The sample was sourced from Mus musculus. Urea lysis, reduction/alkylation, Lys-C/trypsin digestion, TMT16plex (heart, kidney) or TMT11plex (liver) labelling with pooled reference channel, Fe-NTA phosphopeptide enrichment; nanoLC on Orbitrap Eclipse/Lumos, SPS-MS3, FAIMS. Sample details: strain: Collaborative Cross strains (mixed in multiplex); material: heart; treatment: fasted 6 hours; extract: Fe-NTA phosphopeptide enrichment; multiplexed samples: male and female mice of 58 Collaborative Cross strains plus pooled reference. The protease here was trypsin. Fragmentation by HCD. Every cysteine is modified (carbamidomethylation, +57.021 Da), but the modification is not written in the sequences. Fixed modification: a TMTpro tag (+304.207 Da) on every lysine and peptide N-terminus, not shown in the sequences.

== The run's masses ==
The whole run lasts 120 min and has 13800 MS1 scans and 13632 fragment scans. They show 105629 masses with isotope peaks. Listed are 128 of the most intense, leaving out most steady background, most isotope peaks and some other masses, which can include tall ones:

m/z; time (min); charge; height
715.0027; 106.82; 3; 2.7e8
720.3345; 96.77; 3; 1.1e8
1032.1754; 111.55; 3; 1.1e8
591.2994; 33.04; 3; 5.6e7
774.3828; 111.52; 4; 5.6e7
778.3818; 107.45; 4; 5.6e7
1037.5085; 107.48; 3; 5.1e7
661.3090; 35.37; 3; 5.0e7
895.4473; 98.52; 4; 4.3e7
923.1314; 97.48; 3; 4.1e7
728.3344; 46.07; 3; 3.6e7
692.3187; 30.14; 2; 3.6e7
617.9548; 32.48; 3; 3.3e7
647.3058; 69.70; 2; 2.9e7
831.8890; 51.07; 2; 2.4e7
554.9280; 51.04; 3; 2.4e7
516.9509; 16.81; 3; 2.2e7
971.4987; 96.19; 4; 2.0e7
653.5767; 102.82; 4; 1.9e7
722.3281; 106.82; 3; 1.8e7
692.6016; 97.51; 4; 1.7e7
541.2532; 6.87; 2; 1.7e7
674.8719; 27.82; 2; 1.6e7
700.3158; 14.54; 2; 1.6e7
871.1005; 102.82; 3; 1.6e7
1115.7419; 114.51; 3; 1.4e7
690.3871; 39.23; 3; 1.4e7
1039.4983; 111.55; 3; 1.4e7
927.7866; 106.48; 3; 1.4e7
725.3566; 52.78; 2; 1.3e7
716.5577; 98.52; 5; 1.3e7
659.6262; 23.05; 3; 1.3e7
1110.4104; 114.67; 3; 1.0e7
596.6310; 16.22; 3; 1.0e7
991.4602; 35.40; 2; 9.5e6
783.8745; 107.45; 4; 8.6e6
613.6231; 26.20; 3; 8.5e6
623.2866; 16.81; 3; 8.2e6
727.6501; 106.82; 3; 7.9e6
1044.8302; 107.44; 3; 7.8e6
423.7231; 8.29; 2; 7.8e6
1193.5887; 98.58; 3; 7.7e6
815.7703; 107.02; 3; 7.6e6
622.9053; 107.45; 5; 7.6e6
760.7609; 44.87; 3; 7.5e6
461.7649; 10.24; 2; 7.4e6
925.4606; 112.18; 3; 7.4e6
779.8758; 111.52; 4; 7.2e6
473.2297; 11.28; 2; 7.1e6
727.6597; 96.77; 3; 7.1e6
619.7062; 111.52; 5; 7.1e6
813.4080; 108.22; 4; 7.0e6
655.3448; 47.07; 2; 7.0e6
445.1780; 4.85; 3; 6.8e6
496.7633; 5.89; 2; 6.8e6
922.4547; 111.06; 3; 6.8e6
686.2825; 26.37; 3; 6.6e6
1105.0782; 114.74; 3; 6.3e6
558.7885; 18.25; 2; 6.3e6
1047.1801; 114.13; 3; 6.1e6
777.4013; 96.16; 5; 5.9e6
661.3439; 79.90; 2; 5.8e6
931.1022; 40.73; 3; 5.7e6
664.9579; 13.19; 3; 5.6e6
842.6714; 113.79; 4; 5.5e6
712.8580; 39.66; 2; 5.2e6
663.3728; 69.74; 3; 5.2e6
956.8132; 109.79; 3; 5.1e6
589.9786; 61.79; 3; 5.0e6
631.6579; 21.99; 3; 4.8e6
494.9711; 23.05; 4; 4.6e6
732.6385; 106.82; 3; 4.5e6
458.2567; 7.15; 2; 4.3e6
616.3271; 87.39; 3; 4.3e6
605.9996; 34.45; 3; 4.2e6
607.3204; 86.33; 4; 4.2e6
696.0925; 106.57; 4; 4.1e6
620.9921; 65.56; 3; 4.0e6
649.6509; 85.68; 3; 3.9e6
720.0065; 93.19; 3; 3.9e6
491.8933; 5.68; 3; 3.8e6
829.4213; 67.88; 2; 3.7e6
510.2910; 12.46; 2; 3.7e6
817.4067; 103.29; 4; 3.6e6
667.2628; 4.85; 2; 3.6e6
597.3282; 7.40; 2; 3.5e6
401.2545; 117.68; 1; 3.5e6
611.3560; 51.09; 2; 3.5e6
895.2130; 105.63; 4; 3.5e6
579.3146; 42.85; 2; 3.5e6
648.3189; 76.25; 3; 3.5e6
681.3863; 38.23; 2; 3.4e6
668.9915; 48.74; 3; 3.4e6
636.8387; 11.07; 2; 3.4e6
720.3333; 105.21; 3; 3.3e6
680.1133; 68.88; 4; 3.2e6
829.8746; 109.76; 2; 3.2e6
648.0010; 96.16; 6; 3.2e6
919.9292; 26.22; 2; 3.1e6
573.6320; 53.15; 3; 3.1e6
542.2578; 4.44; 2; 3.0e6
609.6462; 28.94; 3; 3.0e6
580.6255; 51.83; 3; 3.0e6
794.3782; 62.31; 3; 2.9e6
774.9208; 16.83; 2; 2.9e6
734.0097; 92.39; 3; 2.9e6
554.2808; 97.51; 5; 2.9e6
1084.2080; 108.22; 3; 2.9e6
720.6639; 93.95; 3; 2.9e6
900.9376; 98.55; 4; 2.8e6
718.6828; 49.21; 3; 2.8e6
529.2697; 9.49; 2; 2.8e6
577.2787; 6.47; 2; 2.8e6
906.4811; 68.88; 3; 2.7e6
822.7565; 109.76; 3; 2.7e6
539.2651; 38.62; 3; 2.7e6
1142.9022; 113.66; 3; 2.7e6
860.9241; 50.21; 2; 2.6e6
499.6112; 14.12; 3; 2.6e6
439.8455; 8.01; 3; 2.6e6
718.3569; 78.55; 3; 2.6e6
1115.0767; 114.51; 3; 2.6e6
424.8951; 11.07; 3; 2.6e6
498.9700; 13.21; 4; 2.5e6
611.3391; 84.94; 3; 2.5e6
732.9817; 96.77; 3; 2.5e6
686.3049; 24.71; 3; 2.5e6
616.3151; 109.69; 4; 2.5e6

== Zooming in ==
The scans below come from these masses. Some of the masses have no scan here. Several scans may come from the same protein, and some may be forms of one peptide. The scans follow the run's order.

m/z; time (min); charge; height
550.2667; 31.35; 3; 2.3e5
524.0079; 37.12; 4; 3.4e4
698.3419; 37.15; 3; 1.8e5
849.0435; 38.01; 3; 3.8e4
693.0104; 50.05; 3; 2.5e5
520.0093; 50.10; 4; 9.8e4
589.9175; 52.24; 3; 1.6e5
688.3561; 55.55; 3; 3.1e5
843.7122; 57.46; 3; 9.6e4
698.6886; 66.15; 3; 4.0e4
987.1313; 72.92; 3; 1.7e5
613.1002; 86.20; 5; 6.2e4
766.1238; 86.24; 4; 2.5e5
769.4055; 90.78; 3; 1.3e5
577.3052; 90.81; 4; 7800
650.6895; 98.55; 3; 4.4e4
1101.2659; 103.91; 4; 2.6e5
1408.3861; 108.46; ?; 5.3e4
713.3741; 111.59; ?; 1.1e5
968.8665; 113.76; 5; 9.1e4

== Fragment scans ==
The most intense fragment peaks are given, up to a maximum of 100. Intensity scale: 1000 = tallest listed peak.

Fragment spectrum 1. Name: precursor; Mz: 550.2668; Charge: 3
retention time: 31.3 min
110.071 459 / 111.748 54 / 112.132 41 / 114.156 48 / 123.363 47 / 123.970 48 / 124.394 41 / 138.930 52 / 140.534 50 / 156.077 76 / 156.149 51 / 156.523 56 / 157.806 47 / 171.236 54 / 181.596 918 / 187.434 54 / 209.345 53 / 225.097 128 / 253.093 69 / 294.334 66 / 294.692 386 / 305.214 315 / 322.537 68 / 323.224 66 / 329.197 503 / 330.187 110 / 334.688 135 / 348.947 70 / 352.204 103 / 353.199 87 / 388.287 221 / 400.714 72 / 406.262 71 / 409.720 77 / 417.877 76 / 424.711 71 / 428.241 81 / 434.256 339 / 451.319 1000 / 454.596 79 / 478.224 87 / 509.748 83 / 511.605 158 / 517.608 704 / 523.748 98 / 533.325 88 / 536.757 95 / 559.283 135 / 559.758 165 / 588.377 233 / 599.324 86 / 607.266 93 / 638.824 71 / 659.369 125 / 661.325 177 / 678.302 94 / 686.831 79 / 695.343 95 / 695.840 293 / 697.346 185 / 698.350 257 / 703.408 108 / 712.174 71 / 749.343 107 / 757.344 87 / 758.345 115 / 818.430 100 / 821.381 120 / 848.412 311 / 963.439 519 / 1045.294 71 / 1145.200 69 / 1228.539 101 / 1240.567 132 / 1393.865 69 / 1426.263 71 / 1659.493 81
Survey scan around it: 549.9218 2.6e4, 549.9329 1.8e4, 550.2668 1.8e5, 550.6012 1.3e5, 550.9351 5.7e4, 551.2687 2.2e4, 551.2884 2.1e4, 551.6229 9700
Annotated peaks: y1 (451.319), y2 (588.377), y2++ (294.692), y3 (703.408), y3++ (352.204), y4 (818.430), y4++ (409.720), b1 (434.256), b2 (533.325), y4-H2O++ (400.714), y6-H3PO4++ (509.748), y7-H3PO4++ (559.283), b5-H3PO4 (848.412), b6-H3PO4 (963.439), a1 (406.262), parent-H3PO4+++ (517.608), internal DH-CO (225.097), internal DH (253.093), H immonium (110.071), whole tag (305.214)
Proposed peptide: EVS[Phospho]MDDHK
Chance of being right: 99%

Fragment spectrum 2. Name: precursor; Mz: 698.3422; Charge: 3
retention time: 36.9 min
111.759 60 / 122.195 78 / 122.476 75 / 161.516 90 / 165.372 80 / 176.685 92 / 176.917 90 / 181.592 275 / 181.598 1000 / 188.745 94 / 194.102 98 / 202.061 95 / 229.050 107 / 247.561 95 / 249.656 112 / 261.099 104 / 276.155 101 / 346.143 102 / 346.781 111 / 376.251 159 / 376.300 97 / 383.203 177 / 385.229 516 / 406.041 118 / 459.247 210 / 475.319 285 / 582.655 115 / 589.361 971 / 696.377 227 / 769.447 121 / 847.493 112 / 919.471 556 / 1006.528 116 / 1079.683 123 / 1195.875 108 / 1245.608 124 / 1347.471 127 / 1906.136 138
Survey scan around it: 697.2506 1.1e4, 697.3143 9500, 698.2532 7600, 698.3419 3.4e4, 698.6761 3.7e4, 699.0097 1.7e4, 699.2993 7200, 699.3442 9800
Annotated peaks: y6 (696.377), b1 (376.251), b2 (475.319), b3 (589.361), y7-H3PO4++ (383.203), y9-H3PO4 (919.471), b5-H2O (769.447), internal PTM[Oxidation] (346.143)
Proposed peptide: AVNPTM[Oxidation]AAPGS[Phospho]PSLSHR
Chance of being right: 90%

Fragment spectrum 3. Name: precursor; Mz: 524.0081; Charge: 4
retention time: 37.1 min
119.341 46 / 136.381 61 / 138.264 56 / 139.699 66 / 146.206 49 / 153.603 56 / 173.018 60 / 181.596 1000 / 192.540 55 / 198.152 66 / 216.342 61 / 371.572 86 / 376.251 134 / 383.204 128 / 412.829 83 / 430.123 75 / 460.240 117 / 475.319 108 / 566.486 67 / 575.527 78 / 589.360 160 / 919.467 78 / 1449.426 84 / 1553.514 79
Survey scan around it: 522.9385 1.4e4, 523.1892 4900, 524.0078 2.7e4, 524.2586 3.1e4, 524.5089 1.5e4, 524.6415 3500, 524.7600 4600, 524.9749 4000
Annotated peaks: b1 (376.251), b2 (475.319), b3 (589.360), y7-H3PO4++ (383.204), y9-H3PO4 (919.467), y9-H3PO4++ (460.240)
Proposed peptide: AVNPTM[Oxidation]AAPGS[Phospho]PSLSHR
Chance of being right: 45%
Other candidates: AVNPTM[Oxidation]AAPGSPSLS[Phospho]HR (25%); AVNPTM[Oxidation]AAPGSPS[Phospho]LSHR (20%)
The fragments leave the site open.

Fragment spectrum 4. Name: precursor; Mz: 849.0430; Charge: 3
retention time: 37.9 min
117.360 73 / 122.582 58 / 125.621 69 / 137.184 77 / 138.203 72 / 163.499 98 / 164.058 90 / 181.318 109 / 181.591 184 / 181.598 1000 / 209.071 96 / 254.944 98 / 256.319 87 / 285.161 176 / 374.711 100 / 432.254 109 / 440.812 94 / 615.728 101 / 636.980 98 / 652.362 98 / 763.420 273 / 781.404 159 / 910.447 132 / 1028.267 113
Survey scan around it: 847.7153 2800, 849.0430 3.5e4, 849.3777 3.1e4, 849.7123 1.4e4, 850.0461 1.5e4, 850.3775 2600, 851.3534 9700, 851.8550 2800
Annotated peaks: y4 (432.254), y5++ (285.161), y7 (763.420), b3 (652.362), b4 (781.404), b5 (910.447)
Proposed peptide: EAFEEM[Oxidation]EGTSPSS[Phospho]PPHSVAR
Chance of being right: 55%
Other candidates: EAFEEM[Oxidation]EGTS[Phospho]PSSPPHSVAR (20%); EAFEEM[Oxidation]EGTSPS[Phospho]SPPHSVAR (10%)
The fragments leave the site open.

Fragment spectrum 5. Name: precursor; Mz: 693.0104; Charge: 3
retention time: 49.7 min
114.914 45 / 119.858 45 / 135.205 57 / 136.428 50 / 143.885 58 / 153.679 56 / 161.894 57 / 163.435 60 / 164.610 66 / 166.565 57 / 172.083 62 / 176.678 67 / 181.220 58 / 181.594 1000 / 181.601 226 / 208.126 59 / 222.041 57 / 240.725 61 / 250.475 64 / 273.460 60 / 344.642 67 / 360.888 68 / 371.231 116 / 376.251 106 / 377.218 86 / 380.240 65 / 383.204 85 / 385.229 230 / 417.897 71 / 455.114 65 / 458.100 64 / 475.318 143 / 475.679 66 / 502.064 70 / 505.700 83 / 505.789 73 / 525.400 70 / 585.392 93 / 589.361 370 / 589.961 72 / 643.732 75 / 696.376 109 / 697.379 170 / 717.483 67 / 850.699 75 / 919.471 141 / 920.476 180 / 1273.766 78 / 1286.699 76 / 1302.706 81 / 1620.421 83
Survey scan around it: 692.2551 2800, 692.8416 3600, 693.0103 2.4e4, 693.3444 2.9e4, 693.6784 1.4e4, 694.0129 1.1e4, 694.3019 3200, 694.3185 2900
Against scan 2, the neutral mass is about 16.00 Da lighter. The peaks in common include scan 2's b1, b2, b3 and y6.
Annotated peaks: y6 (696.376), b1 (376.251), b2 (475.318), b3 (589.361), y7-H3PO4++ (383.204), y9-H3PO4 (919.471)
Proposed peptide: AVNPTMAAPGS[Phospho]PSLSHR
Chance of being right: 85%

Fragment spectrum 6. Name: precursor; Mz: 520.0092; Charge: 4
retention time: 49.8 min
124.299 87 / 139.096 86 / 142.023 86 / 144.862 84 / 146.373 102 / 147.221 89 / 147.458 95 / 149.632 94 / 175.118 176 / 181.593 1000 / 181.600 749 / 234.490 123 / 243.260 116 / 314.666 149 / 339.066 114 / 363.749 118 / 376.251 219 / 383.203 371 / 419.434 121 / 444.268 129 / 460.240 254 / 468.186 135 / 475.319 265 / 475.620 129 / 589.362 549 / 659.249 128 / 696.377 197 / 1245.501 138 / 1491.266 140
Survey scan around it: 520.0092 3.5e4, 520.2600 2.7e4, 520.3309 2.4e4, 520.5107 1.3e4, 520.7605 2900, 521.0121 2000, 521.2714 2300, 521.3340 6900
Same neutral mass as scan 5, in a different charge state and at about the same time. Shared peaks include that scan's b1, b2, b3 and y6.
Annotated peaks: y1 (175.118), y6 (696.377), b1 (376.251), b2 (475.319), b3 (589.362), y7-H3PO4++ (383.203), y9-H3PO4++ (460.240)
Proposed peptide: AVNPTMAAPGS[Phospho]PSLSHR
Chance of being right: 90%

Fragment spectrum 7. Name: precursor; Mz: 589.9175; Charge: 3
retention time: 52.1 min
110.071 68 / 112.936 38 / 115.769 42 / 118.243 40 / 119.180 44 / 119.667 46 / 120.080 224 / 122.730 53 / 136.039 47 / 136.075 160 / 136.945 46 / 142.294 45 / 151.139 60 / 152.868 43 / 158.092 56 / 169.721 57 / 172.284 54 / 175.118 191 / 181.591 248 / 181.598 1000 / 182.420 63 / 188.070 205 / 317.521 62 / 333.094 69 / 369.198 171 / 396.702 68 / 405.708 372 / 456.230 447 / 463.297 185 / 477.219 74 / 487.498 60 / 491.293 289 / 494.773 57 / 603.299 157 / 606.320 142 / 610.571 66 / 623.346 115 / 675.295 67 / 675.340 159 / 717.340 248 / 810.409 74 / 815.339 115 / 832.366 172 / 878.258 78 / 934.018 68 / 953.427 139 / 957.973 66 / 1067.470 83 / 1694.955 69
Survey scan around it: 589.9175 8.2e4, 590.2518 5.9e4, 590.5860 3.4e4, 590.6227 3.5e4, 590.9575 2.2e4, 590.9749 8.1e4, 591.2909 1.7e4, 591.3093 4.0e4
Annotated peaks: y1 (175.118), y3 (369.198), y4 (456.230), y5 (603.299), y6 (717.340), y7 (832.366), b1 (491.293), b2 (606.320), y1-NH3 (158.092), y7-NH3 (815.339), b3-H3PO4 (675.340), b5-H3PO4 (953.427), b6-H3PO4 (1067.470), a1 (463.297), H immonium (110.071), F immonium (120.080), Y immonium (136.075)
Proposed peptide: WDS[Phospho]YDNFSGHR
Chance of being right: 99%

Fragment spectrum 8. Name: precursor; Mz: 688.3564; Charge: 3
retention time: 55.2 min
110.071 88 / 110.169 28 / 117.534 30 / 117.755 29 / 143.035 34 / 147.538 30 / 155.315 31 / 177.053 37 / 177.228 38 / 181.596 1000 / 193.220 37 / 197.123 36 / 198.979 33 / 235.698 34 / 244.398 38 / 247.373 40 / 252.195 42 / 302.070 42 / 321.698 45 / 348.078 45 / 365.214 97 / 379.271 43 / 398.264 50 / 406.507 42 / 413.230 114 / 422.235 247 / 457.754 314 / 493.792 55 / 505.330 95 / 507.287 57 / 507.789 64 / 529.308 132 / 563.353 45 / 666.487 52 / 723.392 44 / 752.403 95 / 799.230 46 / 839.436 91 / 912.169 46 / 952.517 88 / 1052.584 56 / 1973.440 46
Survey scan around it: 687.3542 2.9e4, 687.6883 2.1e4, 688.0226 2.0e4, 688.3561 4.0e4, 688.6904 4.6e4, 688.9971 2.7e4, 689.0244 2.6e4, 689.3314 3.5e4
Annotated peaks: y5 (529.308), b2 (505.330), b3++ (321.698), b4++ (365.214), b5++ (422.235), b6++ (457.754), b7++ (507.287), y8-H3PO4 (752.403), y9-H3PO4 (839.436), y10-H3PO4 (952.517), b5-H2O++ (413.230), H immonium (110.071), b7++ isotope (507.789)
Proposed peptide: SLHSNAVISPGS[Phospho]PSLGR
Chance of being right: 90%
Other candidates: SLHSNAVIS[Phospho]PGSPSLGR (10%)
The fragments leave the site open.

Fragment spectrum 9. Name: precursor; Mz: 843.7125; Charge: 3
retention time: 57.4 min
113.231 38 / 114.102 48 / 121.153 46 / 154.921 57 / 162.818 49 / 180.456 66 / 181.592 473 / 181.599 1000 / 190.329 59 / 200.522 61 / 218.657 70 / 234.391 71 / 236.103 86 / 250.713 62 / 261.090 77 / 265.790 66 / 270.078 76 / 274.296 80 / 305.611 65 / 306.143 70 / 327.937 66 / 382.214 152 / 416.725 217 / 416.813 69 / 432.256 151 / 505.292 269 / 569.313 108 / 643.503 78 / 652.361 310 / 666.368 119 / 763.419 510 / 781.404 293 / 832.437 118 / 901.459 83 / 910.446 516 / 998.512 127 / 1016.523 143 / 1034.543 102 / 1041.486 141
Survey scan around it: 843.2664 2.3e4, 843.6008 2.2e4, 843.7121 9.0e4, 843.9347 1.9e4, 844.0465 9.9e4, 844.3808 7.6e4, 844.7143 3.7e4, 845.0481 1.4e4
Annotated peaks: y4 (432.256), y5 (569.313), y6 (666.368), y7 (763.419), y7++ (382.214), b2 (505.292), b3 (652.361), b4 (781.404), b5 (910.446), b6 (1041.486), y8-H3PO4 (832.437), y8-H3PO4++ (416.725), y10-H3PO4 (1016.523), internal EM (261.090)
Proposed peptide: EAFEEMEGTSPSS[Phospho]PPHSVAR
Chance of being right: 98%

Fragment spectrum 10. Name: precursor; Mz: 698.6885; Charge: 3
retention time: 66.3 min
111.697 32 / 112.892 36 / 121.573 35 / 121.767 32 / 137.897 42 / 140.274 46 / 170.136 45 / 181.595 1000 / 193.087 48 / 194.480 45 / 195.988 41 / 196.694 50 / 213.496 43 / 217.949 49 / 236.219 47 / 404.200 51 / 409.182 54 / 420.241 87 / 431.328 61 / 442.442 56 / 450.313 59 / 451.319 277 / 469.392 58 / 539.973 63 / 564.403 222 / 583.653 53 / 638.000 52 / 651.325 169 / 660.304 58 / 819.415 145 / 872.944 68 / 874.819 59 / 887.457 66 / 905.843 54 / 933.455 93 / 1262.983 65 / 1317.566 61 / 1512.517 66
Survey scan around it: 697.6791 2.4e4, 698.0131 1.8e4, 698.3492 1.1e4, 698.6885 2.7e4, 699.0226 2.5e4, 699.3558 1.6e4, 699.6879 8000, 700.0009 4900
Annotated peaks: y1 (451.319), y2 (564.403), b1 (420.241), b4 (651.325), b6 (819.415), b7 (933.455)
Proposed peptide: DSSGPANS[Phospho]TTDLLK
Chance of being right: 35%
Other candidates: DSSGPANSTT[Phospho]DLLK (30%); DSSGPANST[Phospho]TDLLK (25%)
The fragments leave the site open.

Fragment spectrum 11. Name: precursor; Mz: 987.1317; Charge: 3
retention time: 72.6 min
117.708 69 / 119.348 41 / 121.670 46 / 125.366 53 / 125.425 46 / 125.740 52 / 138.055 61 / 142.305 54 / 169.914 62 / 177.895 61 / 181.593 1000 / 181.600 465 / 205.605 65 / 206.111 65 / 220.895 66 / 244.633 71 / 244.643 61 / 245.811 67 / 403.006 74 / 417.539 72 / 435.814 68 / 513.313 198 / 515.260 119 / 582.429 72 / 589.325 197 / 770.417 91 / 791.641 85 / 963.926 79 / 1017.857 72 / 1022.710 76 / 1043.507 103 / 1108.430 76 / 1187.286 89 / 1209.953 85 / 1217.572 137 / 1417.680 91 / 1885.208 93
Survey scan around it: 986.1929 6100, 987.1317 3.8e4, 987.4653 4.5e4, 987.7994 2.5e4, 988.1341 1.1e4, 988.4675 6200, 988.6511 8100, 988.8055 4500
Annotated peaks: y4 (513.313), y6 (770.417), y9 (1043.507), y11 (1217.572), y13 (1417.680), b3-H3PO4 (589.325)
Proposed peptide: TNS[Phospho]PDLDSQSLSLSSGTDQEPLQR
Chance of being right: 80%
Other candidates: T[Phospho]NSPDLDSQSLSLSSGTDQEPLQR (10%)
The fragments leave the site open.

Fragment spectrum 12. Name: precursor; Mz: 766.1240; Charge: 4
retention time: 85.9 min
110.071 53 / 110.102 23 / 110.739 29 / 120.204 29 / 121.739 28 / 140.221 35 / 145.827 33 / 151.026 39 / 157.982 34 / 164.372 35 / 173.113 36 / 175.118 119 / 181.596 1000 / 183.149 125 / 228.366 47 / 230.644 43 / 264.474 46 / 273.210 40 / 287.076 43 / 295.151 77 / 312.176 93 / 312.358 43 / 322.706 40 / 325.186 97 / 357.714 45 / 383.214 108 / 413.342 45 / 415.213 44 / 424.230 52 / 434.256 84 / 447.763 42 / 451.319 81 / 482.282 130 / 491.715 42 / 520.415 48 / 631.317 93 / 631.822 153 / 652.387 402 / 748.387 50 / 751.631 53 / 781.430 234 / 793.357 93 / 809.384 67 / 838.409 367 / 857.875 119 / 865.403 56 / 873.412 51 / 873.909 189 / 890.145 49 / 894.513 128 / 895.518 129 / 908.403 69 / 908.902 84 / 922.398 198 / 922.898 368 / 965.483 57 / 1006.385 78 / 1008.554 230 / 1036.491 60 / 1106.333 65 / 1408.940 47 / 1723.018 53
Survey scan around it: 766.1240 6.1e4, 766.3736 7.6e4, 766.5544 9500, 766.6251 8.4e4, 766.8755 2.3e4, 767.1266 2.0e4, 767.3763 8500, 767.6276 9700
Annotated peaks: y1 (175.118), y2 (312.176), y3 (383.214), y4 (482.282), y6 (652.387), y7 (781.430), y8 (894.513), y8++ (447.763), y9 (1008.554), y21+++ (809.384), b1 (434.256), b5 (838.409), b11++ (793.357), b12++ (857.875), b13++ (922.398), y2-NH3 (295.151), b9-H3PO4++ (631.317), b13-H3PO4++ (873.412), internal PLN (325.186), H immonium (110.071), y8 isotope (895.518), b13++ isotope (922.898)
Proposed peptide: ETTSDPSRT[Phospho]PEEEPLNLEGLVAHR
Chance of being right: 65%
Other candidates: ETTSDPS[Phospho]RTPEEEPLNLEGLVAHR (30%)
The fragments leave the site open.

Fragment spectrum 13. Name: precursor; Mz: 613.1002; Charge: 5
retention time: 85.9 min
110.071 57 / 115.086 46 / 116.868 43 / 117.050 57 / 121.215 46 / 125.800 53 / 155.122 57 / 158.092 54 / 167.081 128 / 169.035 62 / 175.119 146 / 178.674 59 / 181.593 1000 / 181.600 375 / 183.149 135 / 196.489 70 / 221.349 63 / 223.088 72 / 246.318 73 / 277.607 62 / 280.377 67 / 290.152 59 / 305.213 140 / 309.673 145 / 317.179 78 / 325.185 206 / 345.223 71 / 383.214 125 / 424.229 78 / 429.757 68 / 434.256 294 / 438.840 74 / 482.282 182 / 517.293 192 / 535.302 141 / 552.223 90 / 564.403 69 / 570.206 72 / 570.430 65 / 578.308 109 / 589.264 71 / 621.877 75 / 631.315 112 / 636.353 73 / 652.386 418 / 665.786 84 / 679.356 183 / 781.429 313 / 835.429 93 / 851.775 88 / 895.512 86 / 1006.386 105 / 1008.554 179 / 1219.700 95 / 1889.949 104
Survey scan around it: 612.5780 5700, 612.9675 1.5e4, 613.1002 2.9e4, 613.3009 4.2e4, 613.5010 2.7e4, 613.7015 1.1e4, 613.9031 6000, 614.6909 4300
Annotated peaks: y1 (175.119), y3 (383.214), y4 (482.282), y6 (652.386), y7 (781.429), y9 (1008.554), b1 (434.256), b2 (535.302), b3 (636.353), y1-NH3 (158.092), b2-H2O (517.293), b9-H3PO4++ (631.315), internal PLN (325.185), H immonium (110.071), whole tag (305.213)
Proposed peptide: ETTS[Phospho]DPSRTPEEEPLNLEGLVAHR
Chance of being right: 60%
Other candidates: ETTSDPSRT[Phospho]PEEEPLNLEGLVAHR (15%); ETTSDPS[Phospho]RTPEEEPLNLEGLVAHR (10%)
The fragments leave the site open.

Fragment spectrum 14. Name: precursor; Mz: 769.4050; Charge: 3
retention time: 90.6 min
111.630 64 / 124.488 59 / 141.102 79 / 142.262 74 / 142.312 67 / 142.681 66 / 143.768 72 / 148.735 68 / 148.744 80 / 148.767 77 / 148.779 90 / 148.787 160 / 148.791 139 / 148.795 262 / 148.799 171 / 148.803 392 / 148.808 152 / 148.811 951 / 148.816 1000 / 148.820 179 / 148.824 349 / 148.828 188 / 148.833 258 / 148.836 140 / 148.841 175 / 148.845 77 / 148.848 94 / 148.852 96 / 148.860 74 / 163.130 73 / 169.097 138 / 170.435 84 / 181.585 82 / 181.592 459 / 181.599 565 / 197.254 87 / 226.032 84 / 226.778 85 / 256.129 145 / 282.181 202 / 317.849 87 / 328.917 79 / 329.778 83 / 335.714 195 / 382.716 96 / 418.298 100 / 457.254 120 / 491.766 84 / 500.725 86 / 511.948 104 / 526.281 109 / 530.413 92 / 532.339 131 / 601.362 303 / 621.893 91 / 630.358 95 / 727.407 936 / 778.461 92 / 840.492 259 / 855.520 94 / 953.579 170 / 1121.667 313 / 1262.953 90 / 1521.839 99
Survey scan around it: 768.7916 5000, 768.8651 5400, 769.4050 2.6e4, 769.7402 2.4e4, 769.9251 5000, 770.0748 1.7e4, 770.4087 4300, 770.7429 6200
Annotated peaks: y6 (630.358), y7 (727.407), y8 (840.492), y9 (953.579), y11 (1121.667), b1 (418.298), b2 (532.339), b3-H3PO4 (601.362)
Proposed peptide: LNS[Phospho]PTNSSPALLPSAVTPR
Chance of being right: 85%

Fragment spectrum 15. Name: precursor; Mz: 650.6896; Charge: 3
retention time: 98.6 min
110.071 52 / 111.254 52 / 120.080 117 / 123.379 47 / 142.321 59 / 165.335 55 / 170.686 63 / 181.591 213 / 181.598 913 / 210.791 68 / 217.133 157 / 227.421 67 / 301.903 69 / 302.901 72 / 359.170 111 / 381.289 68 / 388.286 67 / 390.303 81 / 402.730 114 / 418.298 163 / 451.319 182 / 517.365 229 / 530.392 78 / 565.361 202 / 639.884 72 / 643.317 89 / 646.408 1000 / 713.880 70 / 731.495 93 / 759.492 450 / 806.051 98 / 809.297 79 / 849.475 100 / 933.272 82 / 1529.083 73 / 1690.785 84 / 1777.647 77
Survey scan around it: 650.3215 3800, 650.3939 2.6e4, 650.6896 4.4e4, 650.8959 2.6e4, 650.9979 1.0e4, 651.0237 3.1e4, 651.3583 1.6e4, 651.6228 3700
Annotated peaks: y1 (451.319), y2 (565.361), b1 (418.298), b2 (517.365), b3 (646.408), b4 (759.492), y5-H3PO4 (849.475), a1 (390.303), a4 (731.495), internal PFN (359.170), F immonium (120.080)
Proposed peptide: IVEIPFNS[Phospho]TNK
Chance of being right: 60%
Other candidates: IVEIPFNST[Phospho]NK (35%)
The fragments leave the site open.

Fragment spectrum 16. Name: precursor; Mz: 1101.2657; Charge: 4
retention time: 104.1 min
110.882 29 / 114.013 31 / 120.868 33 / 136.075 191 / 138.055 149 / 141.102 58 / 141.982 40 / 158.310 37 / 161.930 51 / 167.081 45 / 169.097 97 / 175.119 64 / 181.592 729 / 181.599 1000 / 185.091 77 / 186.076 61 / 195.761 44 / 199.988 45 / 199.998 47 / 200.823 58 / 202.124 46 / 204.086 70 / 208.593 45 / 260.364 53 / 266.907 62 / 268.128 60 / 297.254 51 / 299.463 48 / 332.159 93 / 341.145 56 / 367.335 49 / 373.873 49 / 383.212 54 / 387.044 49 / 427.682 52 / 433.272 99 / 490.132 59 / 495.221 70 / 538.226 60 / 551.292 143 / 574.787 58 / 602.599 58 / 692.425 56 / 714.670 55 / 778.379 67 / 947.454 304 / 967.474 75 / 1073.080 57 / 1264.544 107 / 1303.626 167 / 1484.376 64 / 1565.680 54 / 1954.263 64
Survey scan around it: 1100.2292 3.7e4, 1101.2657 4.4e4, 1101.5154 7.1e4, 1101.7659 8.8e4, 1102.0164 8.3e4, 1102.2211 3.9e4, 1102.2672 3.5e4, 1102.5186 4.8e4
Annotated peaks: y1 (175.119), y5 (551.292), y9 (947.454), y13 (1303.626), b1 (433.272), b9 (1264.544), internal PSF (332.159), internal PAYY (495.221), Y immonium (136.075)
Proposed peptide: QSSASGY[Phospho]QAPSTPSFPVSPAYYPGLSSPATSPSPDSAAFR
Chance of being right: 35%
Other candidates: QSSAS[Phospho]GYQAPSTPSFPVSPAYYPGLSSPATSPSPDSAAFR (5%)
The fragments leave the site open.

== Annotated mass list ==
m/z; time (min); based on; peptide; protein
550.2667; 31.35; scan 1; EVS[Phospho]MDDHK; Atp1a1
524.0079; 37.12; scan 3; AVNPTM[Oxidation]AAPGS[Phospho]PSLSHR (site uncertain); Tns1
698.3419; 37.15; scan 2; AVNPTM[Oxidation]AAPGS[Phospho]PSLSHR; Tns1
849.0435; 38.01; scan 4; EAFEEM[Oxidation]EGTSPSS[Phospho]PPHSVAR (site uncertain); Tns1
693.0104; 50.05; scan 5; AVNPTMAAPGS[Phospho]PSLSHR; Tns1
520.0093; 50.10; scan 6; AVNPTMAAPGS[Phospho]PSLSHR; Tns1
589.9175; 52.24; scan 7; WDS[Phospho]YDNFSGHR; Tns1
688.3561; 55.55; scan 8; SLHSNAVISPGS[Phospho]PSLGR (site uncertain); Tns1
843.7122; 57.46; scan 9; EAFEEMEGTSPSS[Phospho]PPHSVAR; Tns1
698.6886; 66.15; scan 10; DSSGPANS[Phospho]TTDLLK (site uncertain); Tns1
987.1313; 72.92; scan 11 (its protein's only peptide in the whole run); TNS[Phospho]PDLDSQSLSLSSGTDQEPLQR (site uncertain); Ablim2 (rests on one peptide)
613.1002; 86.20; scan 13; ETTS[Phospho]DPSRTPEEEPLNLEGLVAHR (site uncertain); Tns1
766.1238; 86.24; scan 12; ETTSDPSRT[Phospho]PEEEPLNLEGLVAHR (site uncertain); Tns1
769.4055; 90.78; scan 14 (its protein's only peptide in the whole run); LNS[Phospho]PTNSSPALLPSAVTPR; Rgcc (rests on one peptide)
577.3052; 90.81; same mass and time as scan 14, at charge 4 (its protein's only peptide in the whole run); LNS[Phospho]PTNSSPALLPSAVTPR; Rgcc (rests on one peptide)
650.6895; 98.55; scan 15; IVEIPFNS[Phospho]TNK (site uncertain); Atp1a1
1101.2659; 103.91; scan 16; QSSASGY[Phospho]QAPSTPSFPVSPAYYPGLSSPATSPSPDSAAFR (only a guess); Tns1, if the peptide is right
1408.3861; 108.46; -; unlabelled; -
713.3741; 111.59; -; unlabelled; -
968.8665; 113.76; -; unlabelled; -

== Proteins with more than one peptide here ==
- Scans 1 and 15: 2 peptides of Sodium/potassium-transporting ATPase subunit alpha-1 (Atp1a1, Q8VDN2). These scans cover residues 38-45 and 477-487 of its 1023 residues.
- Scans 2, 3, 4, 5, 6, 7, 8, 9, 10, 12 and 13: 6 peptides of Tensin-1 (Tns1, E9Q0S6). These scans cover residues 507-517, 1007-1030, 1106-1125, 1353-1369, 1440-1456 and 1734-1747 of its 1888 residues. Scan 16 may belong here too.